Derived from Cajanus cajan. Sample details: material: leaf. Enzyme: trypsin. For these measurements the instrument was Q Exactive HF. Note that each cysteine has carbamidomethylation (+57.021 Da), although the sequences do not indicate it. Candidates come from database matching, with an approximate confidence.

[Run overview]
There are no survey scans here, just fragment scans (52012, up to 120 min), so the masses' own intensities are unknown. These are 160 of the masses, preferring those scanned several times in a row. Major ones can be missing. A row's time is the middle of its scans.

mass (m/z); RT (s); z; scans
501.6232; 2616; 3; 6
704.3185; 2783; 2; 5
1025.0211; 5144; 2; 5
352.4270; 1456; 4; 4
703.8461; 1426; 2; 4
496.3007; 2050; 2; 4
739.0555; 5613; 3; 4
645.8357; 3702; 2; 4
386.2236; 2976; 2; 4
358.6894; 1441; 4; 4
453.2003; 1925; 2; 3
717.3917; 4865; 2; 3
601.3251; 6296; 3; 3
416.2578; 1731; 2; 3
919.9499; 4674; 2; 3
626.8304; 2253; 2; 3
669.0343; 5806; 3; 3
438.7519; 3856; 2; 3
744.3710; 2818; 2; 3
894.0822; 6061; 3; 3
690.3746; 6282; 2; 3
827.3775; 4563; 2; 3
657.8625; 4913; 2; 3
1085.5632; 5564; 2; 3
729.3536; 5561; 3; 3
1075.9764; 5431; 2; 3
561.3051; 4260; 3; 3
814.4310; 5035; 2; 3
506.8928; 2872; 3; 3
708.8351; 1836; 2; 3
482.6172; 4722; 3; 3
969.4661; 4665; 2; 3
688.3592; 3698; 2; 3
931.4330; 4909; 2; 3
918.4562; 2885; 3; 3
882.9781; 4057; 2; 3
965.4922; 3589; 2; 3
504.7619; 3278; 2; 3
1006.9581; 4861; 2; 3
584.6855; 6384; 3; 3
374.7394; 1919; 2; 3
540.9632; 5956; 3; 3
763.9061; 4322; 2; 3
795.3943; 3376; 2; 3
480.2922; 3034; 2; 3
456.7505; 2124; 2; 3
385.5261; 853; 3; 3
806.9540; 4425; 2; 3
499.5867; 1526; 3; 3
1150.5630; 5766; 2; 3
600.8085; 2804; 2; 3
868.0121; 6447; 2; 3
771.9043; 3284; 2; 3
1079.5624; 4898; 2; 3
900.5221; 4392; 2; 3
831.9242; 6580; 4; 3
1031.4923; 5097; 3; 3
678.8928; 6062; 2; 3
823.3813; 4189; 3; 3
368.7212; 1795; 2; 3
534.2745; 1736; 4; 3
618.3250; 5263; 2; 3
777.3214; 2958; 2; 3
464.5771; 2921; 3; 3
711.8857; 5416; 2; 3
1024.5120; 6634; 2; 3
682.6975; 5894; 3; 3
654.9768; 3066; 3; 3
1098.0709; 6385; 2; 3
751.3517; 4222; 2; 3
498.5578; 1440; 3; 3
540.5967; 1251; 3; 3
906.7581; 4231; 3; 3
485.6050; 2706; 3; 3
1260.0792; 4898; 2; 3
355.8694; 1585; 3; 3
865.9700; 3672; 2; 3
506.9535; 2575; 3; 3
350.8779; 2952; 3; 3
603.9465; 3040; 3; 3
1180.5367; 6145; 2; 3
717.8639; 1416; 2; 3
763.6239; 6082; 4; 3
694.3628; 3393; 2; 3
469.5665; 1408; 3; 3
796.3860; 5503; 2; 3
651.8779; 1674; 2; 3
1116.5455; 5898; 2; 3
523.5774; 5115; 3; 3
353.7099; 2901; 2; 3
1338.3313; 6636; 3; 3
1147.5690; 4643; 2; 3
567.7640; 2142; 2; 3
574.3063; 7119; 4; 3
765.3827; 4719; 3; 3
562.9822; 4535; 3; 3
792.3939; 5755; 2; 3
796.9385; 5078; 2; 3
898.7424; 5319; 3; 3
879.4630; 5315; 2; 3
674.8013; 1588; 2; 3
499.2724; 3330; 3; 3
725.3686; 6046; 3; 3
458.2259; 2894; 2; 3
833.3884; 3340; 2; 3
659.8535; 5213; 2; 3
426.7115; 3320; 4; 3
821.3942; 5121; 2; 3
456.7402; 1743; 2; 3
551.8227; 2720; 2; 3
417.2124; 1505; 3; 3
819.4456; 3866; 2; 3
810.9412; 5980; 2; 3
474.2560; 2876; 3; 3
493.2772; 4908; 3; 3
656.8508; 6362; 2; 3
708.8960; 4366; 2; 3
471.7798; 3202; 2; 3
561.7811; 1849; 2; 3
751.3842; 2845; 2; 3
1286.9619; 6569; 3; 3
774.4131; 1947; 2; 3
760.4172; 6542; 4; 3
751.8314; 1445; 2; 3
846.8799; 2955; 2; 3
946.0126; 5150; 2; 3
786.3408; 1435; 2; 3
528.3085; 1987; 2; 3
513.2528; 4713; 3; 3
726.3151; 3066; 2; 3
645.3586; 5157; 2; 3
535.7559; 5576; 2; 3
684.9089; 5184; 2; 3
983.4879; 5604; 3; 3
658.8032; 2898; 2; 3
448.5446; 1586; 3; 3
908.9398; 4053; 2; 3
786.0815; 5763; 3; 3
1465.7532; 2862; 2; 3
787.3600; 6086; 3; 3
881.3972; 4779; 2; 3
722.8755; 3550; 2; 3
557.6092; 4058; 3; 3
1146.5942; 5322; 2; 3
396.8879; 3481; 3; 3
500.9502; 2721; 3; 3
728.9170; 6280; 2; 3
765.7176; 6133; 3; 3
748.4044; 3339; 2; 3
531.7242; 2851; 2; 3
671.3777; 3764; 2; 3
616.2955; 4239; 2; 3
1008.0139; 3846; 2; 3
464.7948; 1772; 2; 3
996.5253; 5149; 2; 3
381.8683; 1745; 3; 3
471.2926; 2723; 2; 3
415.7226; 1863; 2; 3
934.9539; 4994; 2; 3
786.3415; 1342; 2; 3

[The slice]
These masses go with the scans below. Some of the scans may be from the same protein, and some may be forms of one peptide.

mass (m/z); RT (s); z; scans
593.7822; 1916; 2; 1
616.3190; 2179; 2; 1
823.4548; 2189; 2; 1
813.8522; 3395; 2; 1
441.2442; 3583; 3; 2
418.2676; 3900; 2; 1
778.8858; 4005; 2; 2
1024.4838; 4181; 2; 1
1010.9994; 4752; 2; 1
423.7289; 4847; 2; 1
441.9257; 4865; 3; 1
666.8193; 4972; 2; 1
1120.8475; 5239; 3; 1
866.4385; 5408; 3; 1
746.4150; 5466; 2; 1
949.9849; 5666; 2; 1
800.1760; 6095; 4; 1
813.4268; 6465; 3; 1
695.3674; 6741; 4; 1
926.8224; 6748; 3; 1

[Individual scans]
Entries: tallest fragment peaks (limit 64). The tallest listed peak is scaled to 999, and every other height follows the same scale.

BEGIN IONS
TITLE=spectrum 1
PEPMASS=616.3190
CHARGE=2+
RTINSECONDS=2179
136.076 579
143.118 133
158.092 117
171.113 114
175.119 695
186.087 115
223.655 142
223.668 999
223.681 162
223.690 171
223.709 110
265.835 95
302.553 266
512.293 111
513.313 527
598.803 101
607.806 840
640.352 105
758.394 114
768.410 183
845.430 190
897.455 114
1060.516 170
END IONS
Call: GLYEQQLSHR as its M+1 isotope
Chance of being right: 99%
Peak assignments:
ion	m/z
imm Y	136.076
a2	143.118
y1-NH3	158.092
b2	171.113
y1	175.119
y4	512.293
y5	640.352
y6	768.410
y7	897.455
y8	1060.516

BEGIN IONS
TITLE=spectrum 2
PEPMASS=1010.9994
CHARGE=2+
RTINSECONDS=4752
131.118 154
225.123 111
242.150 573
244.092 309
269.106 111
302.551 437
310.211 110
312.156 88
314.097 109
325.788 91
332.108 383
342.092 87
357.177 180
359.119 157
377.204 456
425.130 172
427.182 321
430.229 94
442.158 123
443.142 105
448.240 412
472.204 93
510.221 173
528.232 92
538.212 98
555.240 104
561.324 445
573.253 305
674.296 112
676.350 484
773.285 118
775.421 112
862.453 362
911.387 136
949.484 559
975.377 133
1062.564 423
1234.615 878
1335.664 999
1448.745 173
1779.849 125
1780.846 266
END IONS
Call: IQDDTLTGDLSSVDLATEK
Chance of being right: 99%
Peak assignments:
ion	m/z
b2-NH3	225.123
b2	242.150
int. QD	244.092
int. DDT-H2O	314.097
int. DDT	332.108
b3	357.177
int. QDD	359.119
y3	377.204
y4-H2O	430.229
y4	448.240
b4	472.204
b5-H2O	555.240
y5	561.324
b5	573.253
y6	676.350
y7	775.421
y8	862.453
y9	949.484
y10	1062.564
y12	1234.615
y13	1335.664
y14	1448.745
y17	1779.849
y17 M+1	1780.846

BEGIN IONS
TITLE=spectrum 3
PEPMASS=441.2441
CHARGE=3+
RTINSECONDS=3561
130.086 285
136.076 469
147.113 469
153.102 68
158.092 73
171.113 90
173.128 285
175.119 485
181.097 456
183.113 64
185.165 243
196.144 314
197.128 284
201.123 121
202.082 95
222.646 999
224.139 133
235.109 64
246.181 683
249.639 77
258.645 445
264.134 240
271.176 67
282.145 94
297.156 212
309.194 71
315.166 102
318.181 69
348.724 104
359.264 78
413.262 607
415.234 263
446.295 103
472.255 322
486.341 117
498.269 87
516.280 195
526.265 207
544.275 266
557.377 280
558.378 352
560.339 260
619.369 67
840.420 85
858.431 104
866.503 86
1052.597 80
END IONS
Call: unknown

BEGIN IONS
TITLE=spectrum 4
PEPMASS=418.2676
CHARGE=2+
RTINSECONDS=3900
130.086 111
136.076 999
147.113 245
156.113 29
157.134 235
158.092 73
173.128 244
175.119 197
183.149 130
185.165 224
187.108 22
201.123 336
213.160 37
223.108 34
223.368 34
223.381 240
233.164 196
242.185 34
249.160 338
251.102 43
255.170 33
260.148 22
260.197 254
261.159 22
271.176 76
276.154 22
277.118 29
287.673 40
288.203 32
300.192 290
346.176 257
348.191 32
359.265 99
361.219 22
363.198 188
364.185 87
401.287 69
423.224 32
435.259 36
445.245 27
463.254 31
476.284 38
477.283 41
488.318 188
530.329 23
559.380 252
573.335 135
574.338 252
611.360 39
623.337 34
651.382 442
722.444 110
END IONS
Call: LYSIVIK
Chance of being right: 50%
Not ruled out: IYSLVLK, 50%
These differ only by I and L, which have the same mass.
Peak assignments (best match):
ion	m/z
y1-NH3	130.086
imm Y	136.076
y1	147.113
y2-H2O	242.185
a2	249.160
y2	260.197
int. SIV	300.192
b3-H2O	346.176
y3	359.265
b3	364.185
int. YSIV	463.254
y5	559.380
y6	722.444

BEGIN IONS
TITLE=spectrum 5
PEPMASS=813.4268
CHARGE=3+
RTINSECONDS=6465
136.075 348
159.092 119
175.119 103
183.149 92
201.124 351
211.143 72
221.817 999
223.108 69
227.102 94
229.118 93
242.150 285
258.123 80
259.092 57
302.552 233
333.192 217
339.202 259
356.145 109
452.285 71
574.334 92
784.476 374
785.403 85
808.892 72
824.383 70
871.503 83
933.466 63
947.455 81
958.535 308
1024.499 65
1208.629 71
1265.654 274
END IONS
Call: AGLFDEEGKLLGSYSSPIQIWK
Chance of being right: 90%
Peak assignments:
ion	m/z
imm Y	136.075
imm W	159.092
int. PI-CO	183.149
int. PI	211.143
b3	242.150
int. EE	259.092
y2	333.192
int. PIQ	339.202
int. PIQI	452.285
y4	574.334
y6	784.476
y7	871.503
b9	947.455
y8	958.535
y10	1208.629
y11	1265.654

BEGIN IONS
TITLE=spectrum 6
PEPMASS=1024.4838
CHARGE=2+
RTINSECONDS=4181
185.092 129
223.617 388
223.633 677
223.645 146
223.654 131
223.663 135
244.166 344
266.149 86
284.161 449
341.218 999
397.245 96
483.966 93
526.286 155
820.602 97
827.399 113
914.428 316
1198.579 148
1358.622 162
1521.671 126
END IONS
Call: SPVLEYCGGAVSPEMEPPK as its M+1 isotope
Chance of being right: 99%
Peak assignments:
ion	m/z
b2	185.092
y2	244.166
b3-H2O	266.149
b3	284.161
y3	341.218
b4	397.245
b5	526.286
y7	827.399
y8	914.428
y12	1198.579
y14	1521.671

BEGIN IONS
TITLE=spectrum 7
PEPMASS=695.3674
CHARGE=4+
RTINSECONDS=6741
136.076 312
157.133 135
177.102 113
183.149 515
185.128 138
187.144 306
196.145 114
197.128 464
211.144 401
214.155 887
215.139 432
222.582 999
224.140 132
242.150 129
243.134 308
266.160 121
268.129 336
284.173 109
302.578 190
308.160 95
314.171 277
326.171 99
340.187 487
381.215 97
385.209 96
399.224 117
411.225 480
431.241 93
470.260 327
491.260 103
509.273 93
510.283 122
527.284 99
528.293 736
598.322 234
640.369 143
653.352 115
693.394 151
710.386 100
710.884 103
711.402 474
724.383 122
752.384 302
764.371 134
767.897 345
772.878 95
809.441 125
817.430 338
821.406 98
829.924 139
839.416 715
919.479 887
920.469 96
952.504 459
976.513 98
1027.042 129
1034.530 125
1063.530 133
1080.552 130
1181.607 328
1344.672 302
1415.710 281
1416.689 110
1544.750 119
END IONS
Call: QIPSTLAPLEALEAYTQISSHPFHK
Chance of being right: 99%
Peak assignments:
ion	m/z
imm Y	136.076
int. LA-CO	157.133
int. IP-CO	183.149
int. LA	185.128
int. TL-CO	187.144
int. TL-H2O	197.128
int. IP	211.144
a2	214.155
int. TL	215.139
b2-H2O	224.140
b2	242.150
int. LE	243.134
y2-H2O	266.160
y2	284.173
int. LEA	314.171
int. PLE	340.187
int. ALEA	385.209
int. IPST	399.224
int. APLE	411.225
y3	431.241
int. PSTLA	470.260
b5-H2O	509.273
y4-H2O	510.283
b5	527.284
y4	528.293
b6	640.369
int. PLEALE	653.352
b7-H2O	693.394
b7	711.402
y6	752.384
y13-NH3(2+)	764.371
y13(2+)	772.878
y7-H2O	821.406
y7	839.416
y8	952.504
y18(2+)	1034.530
y9-NH3	1063.530
y9	1080.552
y10	1181.607
y11	1344.672
y12	1415.710
y13	1544.750

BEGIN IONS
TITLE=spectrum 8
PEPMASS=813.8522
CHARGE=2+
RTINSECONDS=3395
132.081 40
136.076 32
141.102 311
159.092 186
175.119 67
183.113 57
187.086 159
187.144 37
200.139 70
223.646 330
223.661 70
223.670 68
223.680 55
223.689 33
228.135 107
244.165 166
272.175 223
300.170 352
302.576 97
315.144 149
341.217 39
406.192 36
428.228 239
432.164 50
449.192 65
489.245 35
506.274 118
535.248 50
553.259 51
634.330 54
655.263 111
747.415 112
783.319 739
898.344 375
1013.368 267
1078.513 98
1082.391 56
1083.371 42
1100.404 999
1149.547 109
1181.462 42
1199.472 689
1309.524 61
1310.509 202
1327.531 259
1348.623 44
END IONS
Call: LWQVSDDGNYNCR
Chance of being right: 99%
Peak assignments:
ion	m/z
imm Y	136.076
imm W	159.092
y1	175.119
int. QV-CO	200.139
int. QV	228.135
a2	272.175
b2	300.170
int. WQ	315.144
b3	428.228
y3-NH3	432.164
y3	449.192
y11-H2O(2+)	655.263
y6	783.319
y7	898.344
y8	1013.368
y9-H2O	1082.391
y9-NH3	1083.371
y9	1100.404
y10-H2O	1181.462
y10	1199.472
y11-H2O	1309.524
y11-NH3	1310.509
y11	1327.531

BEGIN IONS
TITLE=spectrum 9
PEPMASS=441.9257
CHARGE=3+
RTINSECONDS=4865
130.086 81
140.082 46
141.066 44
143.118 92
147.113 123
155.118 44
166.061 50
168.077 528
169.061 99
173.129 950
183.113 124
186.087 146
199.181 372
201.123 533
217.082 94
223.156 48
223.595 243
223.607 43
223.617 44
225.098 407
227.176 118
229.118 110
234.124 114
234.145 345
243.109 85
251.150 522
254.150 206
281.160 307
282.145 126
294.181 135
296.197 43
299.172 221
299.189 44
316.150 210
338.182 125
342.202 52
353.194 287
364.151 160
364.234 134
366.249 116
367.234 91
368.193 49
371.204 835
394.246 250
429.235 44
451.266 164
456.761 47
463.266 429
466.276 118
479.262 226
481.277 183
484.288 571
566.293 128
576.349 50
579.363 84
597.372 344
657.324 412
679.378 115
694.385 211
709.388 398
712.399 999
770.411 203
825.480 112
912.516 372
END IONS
Call: QGIISLDILHSK
Chance of being right: 99%
Peak assignments:
ion	m/z
y1-NH3	130.086
y1	147.113
b2-H2O	168.077
b2-NH3	169.061
int. IS-CO	173.129
int. IS-H2O	183.113
b2	186.087
int. II-CO	199.181
int. IS	201.123
int. LH-CO	223.156
int. HS	225.098
int. II	227.176
int. LD	229.118
y2	234.145
int. LH	251.150
b3-H2O	281.160
b3-NH3	282.145
b3	299.172
y5(2+)	299.189
int. SLD	316.150
int. LHS	338.182
int. LDI	342.202
y3-H2O	353.194
int. ILH	364.234
y3	371.204
b4-H2O	394.246
int. ISLD	429.235
int. ILHS	451.266
y8(2+)	456.761
y4-H2O	466.276
int. DILH	479.262
b5-H2O	481.277
y4	484.288
y5-H2O	579.363
y5	597.372
y6-H2O	694.385
b7-H2O	709.388
y6	712.399
y7	825.480
y8	912.516

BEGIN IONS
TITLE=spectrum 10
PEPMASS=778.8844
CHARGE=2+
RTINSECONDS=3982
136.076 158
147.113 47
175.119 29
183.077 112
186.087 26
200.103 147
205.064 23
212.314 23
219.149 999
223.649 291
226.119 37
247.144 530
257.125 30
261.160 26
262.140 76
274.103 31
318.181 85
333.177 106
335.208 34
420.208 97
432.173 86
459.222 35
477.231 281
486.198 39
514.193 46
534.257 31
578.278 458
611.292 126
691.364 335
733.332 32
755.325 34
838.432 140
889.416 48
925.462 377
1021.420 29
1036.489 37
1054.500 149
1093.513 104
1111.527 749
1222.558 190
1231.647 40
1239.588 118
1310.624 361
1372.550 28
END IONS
Call: FVAQGESFLTGSADK
Chance of being right: 99%
Peak assignments:
ion	m/z
y1	147.113
int. QG	186.087
int. AQ	200.103
a2	219.149
b2	247.144
int. AQG	257.125
int. FL	261.160
y2	262.140
int. GES	274.103
b3	318.181
y3	333.177
y4	420.208
y5-H2O	459.222
y5	477.231
y6	578.278
y12-H2O(2+)	611.292
y7	691.364
y8	838.432
y9	925.462
y10-H2O	1036.489
y10	1054.500
y11-H2O	1093.513
y11	1111.527
y12-NH3	1222.558
y12	1239.588
y13	1310.624

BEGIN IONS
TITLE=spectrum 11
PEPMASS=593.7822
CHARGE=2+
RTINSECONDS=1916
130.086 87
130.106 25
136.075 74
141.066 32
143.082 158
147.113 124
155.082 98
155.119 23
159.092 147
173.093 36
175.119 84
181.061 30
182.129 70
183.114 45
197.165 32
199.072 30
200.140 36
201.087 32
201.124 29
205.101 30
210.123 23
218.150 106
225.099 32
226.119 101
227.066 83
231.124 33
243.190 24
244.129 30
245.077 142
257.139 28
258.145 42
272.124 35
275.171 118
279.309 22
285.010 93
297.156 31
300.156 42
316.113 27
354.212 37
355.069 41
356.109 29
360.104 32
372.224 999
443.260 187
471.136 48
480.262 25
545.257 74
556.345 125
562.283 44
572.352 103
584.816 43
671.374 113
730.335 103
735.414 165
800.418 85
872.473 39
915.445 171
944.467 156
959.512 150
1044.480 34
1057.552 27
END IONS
Call: AAEDEDLAPGAK
Chance of being right: 99%
Peak assignments:
ion	m/z
y1-NH3	130.086
b2	143.082
y1	147.113
int. PG	155.082
int. AE-CO	173.093
y2-H2O	200.140
int. AE	201.087
y2-NH3	201.124
y2	218.150
int. APG	226.119
int. ED-H2O	227.066
a3	244.129
int. ED	245.077
y3-NH3	258.145
b3	272.124
y3	275.171
int. APGA	297.156
int. DLA	300.156
int. AED	316.113
y4-H2O	354.212
int. DED	360.104
y4	372.224
y5	443.260
y6	556.345
y7	671.374
y8	800.418
y9	915.445
y10	1044.480
Probable second peptide in the scan: KITIGQGPDEK (2+, m/z 593.33): y5 545.257, y7 730.335, y9 944.467, y10 1057.552

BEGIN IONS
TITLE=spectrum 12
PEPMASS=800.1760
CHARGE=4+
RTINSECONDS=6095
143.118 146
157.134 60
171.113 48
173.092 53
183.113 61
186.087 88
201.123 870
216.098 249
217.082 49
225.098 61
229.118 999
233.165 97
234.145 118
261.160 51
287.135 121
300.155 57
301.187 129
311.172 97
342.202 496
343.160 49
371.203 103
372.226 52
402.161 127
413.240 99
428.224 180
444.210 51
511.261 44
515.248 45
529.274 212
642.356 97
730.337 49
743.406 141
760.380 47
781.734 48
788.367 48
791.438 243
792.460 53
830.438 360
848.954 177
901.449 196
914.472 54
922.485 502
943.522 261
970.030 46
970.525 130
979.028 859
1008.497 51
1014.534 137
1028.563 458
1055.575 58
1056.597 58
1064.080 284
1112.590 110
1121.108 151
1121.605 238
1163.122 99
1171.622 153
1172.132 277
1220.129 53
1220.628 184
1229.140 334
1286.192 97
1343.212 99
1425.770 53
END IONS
Call: no reliable match

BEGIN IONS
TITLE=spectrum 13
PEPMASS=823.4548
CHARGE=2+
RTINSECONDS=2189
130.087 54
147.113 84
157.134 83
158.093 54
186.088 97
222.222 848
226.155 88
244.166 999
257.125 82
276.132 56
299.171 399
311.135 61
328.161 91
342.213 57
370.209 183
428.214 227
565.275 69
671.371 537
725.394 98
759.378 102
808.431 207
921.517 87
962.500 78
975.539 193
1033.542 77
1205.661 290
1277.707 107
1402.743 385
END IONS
Call: ALNAAGQVIHPSKDPK
Chance of being right: 99%
Peak assignments:
ion	m/z
y1-NH3	130.087
y1	147.113
a2	157.134
int. NA-CO	158.093
int. NA	186.088
y2-H2O	226.155
y2	244.166
int. NAA	257.125
b3	299.171
int. AAGQ	328.161
a4	342.213
b4	370.209
int. PSKD	428.214
y6	671.371
b8	725.394
y7	808.431
y8	921.517
b10	975.539
y11	1205.661
b14	1402.743

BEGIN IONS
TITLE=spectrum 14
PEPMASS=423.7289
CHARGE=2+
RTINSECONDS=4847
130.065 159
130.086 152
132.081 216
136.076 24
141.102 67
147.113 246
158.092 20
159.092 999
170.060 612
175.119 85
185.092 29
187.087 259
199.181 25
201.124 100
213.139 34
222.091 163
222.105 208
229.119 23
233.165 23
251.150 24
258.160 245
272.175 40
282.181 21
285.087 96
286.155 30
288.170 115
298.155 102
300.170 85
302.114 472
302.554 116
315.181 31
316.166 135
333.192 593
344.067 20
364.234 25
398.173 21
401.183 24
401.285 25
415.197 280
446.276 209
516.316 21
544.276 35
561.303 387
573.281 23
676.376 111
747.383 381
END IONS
Call: WVDLGTR
Chance of being right: 60%
Peak assignments:
ion	m/z
y1-NH3	158.092
imm W	159.092
y1	175.119
a2	258.160
b2	286.155
y3-H2O	315.181
y3-NH3	316.166
y3	333.192
b3	401.183
y4	446.276
y5-NH3	544.276
y5	561.303

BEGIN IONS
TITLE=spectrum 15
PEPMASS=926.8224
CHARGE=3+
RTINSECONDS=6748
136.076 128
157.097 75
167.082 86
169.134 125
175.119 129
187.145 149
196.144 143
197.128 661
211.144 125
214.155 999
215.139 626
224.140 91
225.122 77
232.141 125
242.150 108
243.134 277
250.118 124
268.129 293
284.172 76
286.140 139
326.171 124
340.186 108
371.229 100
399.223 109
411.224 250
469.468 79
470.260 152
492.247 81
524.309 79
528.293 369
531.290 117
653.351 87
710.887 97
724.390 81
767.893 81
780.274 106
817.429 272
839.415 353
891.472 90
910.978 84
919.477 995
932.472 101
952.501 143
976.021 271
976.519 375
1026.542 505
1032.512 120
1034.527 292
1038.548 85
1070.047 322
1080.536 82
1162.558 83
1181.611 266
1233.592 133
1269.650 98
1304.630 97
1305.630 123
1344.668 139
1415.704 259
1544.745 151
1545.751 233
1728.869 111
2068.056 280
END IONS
The same neutral mass as scan 7, in a different charge state and at about the same time. Recurring here: scan 7's y4, y7, y8, y10, y11, y12, y13 and y18(2+).
Call: QIPSTLAPLEALEAYTQISSHPFHK
Chance of being right: 99%
Peak assignments:
ion	m/z
imm Y	136.076
a2	214.155
b2-H2O	224.140
b2-NH3	225.122
b2	242.150
int. PST-H2O	268.129
y2	284.172
int. PST	286.140
int. PLE	340.186
int. IPST	399.223
int. APLE	411.224
int. PSTLA	470.260
int. PLEAL	524.309
y4	528.293
int. PLEALE	653.351
y7	839.415
y8	952.501
y18(2+)	1034.527
y19(2+)	1070.047
y10	1181.611
y11	1344.668
y12	1415.704
y13	1544.745
y13 M+1	1545.751
y15	1728.869
y18	2068.056

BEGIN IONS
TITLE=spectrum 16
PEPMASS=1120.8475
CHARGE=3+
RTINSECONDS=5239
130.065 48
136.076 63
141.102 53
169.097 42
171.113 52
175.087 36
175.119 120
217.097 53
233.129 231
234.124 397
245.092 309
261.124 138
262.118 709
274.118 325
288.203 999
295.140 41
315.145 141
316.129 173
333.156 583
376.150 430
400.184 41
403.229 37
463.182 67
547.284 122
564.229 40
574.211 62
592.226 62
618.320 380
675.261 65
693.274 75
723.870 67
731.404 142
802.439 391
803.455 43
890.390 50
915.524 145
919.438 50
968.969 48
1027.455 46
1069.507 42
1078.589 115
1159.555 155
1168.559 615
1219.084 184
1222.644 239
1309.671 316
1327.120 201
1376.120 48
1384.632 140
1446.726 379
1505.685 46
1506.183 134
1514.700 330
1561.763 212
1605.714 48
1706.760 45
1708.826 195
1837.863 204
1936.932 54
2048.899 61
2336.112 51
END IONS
Call: NFAPYDSETPTNSVEFDHSGSYLAIAGSDIR
Chance of being right: 99%
Peak assignments:
ion	m/z
imm Y	136.076
int. AP-CO	141.102
int. AP	169.097
y1	175.119
int. PY-CO	233.129
a2	234.124
b2-NH3	245.092
int. PY	261.124
b2	262.118
y2	288.203
b3-H2O	315.145
b3-NH3	316.129
b3	333.156
int. PYD	376.150
int. PTNS	400.184
y3	403.229
int. PYDS	463.182
y5	547.284
int. PYDSE	592.226
y6	618.320
int. PYDSET	693.274
y14(2+)	723.870
y7	731.404
y8	802.439
y9	915.524
y17(2+)	919.438
y18(2+)	968.969
y20(2+)	1069.507
y10	1078.589
y22-H2O(2+)	1159.555
y22(2+)	1168.559
y23(2+)	1219.084
y12	1222.644
y13	1309.671
y25(2+)	1327.120
y26-NH3(2+)	1376.120
y26(2+)	1384.632
y14	1446.726
y28-H2O(2+)	1505.685
y28-NH3(2+)	1506.183
y28(2+)	1514.700
y15	1561.763
y16	1708.826
y17	1837.863
y18	1936.932
y22	2336.112

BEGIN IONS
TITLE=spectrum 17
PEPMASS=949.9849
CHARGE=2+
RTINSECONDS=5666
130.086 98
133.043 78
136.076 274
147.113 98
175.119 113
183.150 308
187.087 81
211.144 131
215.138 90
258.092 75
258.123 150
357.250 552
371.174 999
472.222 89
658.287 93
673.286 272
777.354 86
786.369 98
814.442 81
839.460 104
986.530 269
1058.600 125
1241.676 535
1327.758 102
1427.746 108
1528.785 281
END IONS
Call: CPITGEPLTMDDIVPIK
Chance of being right: 90%
Peak assignments:
ion	m/z
y1-NH3	130.086
a1	133.043
y1	147.113
int. PI-CO	183.150
int. PI	211.144
int. IT	215.138
b2	258.092
y3	357.250
b3	371.174
b4	472.222
b6	658.287
int. PLTMDD	673.286
y11	1241.676
y13	1427.746
y14	1528.785

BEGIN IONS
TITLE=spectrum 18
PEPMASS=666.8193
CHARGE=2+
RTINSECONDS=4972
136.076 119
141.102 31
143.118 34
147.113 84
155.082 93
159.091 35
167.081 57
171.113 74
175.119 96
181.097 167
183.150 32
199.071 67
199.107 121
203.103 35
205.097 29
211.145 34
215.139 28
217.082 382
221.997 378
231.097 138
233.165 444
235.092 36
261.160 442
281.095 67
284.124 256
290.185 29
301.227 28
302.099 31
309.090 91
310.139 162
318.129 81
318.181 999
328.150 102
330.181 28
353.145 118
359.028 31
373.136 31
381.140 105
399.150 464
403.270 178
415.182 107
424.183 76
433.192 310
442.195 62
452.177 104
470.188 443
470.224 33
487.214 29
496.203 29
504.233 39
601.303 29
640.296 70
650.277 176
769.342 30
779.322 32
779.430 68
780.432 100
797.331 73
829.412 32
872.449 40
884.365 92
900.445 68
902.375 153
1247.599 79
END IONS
Call: IFGLPGEDAPTES
Chance of being right: 99%
Peak assignments:
ion	m/z
int. GL-CO	143.118
int. PG	155.082
int. GL	171.113
int. PT-H2O	181.097
int. LP-CO	183.150
int. PT	199.107
int. TE-CO	203.103
int. FG	205.097
int. LP	211.145
y2-H2O	217.082
int. TE	231.097
a2	233.165
y2	235.092
b2	261.160
int. PGE	284.124
a3	290.185
int. GED	302.099
int. PTE-H2O	310.139
y3-H2O	318.129
b3	318.181
int. PTE	328.150
int. GEDA	373.136
int. PGED	399.150
y4-H2O	415.182
y4	433.192
int. PGEDA	470.188
y5	504.233
b8	829.412
a9	872.449
y9-H2O	884.365
b9	900.445
y9	902.375

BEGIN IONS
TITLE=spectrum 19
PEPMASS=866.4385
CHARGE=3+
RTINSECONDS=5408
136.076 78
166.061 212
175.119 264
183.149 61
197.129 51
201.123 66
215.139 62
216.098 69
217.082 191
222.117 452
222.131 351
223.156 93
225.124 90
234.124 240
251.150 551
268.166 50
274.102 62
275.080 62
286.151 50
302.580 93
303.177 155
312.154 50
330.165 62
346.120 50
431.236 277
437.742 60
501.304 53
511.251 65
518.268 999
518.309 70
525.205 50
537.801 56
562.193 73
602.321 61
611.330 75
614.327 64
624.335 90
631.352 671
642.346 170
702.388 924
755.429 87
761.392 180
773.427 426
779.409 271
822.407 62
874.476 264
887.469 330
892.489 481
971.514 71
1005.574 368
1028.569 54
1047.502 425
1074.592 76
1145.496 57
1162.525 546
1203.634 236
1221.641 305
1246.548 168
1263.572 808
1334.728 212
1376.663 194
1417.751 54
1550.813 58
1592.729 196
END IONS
Call: IHPGISSSIISELTDCNAALSQQR
Chance of being right: 99%
Peak assignments:
ion	m/z
y1	175.119
int. LT-H2O	197.129
int. IS	201.123
int. LT	215.139
int. SQ	216.098
int. SE	217.082
a2	223.156
b2	251.150
int. PGI	268.166
int. CN	275.080
y2-NH3	286.151
y2	303.177
int. ISE-H2O	312.154
int. ISE	330.165
int. CNA	346.120
y3	431.236
b9-H2O(2+)	437.742
y4	518.268
b5	518.309
b11-H2O(2+)	537.801
b12-H2O(2+)	602.321
b12(2+)	611.330
y5-NH3	614.327
y5	631.352
y6	702.388
b8-H2O	761.392
y7	773.427
b8	779.409
b9-H2O	874.476
y8	887.469
b9	892.489
b10	1005.574
y9	1047.502
b11-H2O	1074.592
y10-NH3	1145.496
y10	1162.525
b12-H2O	1203.634
b12	1221.641
y11-NH3	1246.548
y11	1263.572
b13	1334.728
y12	1376.663
b15	1550.813
y14	1592.729

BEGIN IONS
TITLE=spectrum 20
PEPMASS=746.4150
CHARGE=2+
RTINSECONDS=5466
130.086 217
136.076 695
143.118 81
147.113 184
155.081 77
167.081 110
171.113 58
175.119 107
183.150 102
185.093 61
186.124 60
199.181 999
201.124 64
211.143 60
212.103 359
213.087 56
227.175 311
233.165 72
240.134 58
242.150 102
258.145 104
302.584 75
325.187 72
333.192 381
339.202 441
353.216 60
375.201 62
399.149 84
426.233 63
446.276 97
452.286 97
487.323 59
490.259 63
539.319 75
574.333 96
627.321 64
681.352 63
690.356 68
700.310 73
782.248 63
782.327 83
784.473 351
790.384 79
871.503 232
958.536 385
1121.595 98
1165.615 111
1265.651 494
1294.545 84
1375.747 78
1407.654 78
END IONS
Against scan 5, this peptide measures about 946.44 Da lighter. Shared peaks include scan 5's y2, y4, y6, y7, y8 and y11.
Call: LLGSYSSPIQIWK
Chance of being right: 99%
Peak assignments:
ion	m/z
y1-NH3	130.086
imm Y	136.076
int. LG-CO	143.118
y1	147.113
int. SP-H2O	167.081
int. LG	171.113
int. PI-CO	183.150
int. SP	185.093
a2	199.181
int. PI	211.143
b2	227.175
int. LGS-H2O	240.134
int. IQ	242.150
int. LGS	258.145
y2	333.192
int. PIQ	339.202
b4-H2O	353.216
int. SPIQ	426.233
y3	446.276
int. PIQI	452.286
y4	574.333
y12-NH3(2+)	681.352
y6	784.473
y7	871.503
y8	958.536
y9	1121.595
y11	1265.651

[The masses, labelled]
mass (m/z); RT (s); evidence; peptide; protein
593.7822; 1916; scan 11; AAEDEDLAPGAK; Pre-mRNA-processing factor 19 (A0A151SP13)
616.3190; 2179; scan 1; GLYEQQLSHR as its M+1 isotope; FGGY carbohydrate kinase domain-containing protein (A0A151SRN4)
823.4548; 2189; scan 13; ALNAAGQVIHPSKDPK; FGGY carbohydrate kinase domain-containing protein (A0A151SRN4)
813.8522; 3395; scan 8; LWQVSDDGNYNCR; Pre-mRNA-processing factor 19 (A0A151SP13)
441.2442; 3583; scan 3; unknown; -
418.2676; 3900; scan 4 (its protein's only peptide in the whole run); LYSIVIK (I or L uncertain); Uncharacterized protein (A0A151S0D0) (rests on one peptide)
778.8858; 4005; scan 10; FVAQGESFLTGSADK; Pre-mRNA-processing factor 19 (A0A151SP13)
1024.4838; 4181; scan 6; SPVLEYCGGAVSPEMEPPK as its M+1 isotope; FGGY carbohydrate kinase domain-containing protein (A0A151SRN4)
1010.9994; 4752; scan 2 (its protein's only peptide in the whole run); IQDDTLTGDLSSVDLATEK; Patatin (A0A151S868) (rests on one peptide)
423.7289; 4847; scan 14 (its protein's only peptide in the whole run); WVDLGTR (uncertain); Protein EDS1L (A0A151RX08), if the peptide is right (rests on one peptide)
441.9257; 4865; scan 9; QGIISLDILHSK; Pre-mRNA-processing factor 19 (A0A151SP13)
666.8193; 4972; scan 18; IFGLPGEDAPTES; Pre-mRNA-processing factor 19 (A0A151SP13)
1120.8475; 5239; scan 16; NFAPYDSETPTNSVEFDHSGSYLAIAGSDIR; Pre-mRNA-processing factor 19 (A0A151SP13)
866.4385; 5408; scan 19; IHPGISSSIISELTDCNAALSQQR; Pre-mRNA-processing factor 19 (A0A151SP13)
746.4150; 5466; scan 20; LLGSYSSPIQIWK; FGGY carbohydrate kinase domain-containing protein (A0A151SRN4)
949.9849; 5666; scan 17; CPITGEPLTMDDIVPIK; Pre-mRNA-processing factor 19 (A0A151SP13)
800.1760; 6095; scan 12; unknown; -
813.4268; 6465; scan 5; AGLFDEEGKLLGSYSSPIQIWK; FGGY carbohydrate kinase domain-containing protein (A0A151SRN4)
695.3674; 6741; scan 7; QIPSTLAPLEALEAYTQISSHPFHK; Pre-mRNA-processing factor 19 (A0A151SP13)
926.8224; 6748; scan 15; QIPSTLAPLEALEAYTQISSHPFHK; Pre-mRNA-processing factor 19 (A0A151SP13)

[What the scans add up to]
- Scans 1, 5, 6, 13 and 20: 5 peptides of FGGY carbohydrate kinase domain-containing protein (KK1_003708, A0A151SRN4). These scans cover residues 27-48, 144-162, 553-568 and 582-591 of its 599 residues.
- Scans 7, 8, 9, 10, 11, 15, 16, 17, 18 and 19: 9 peptides of Pre-mRNA-processing factor 19 (KK1_002823, A0A151SP13). These scans cover residues 65-81, 191-202, 204-227, 231-255, 259-270, 308-322, 326-338, 494-524 and 573-585 of its 585 residues.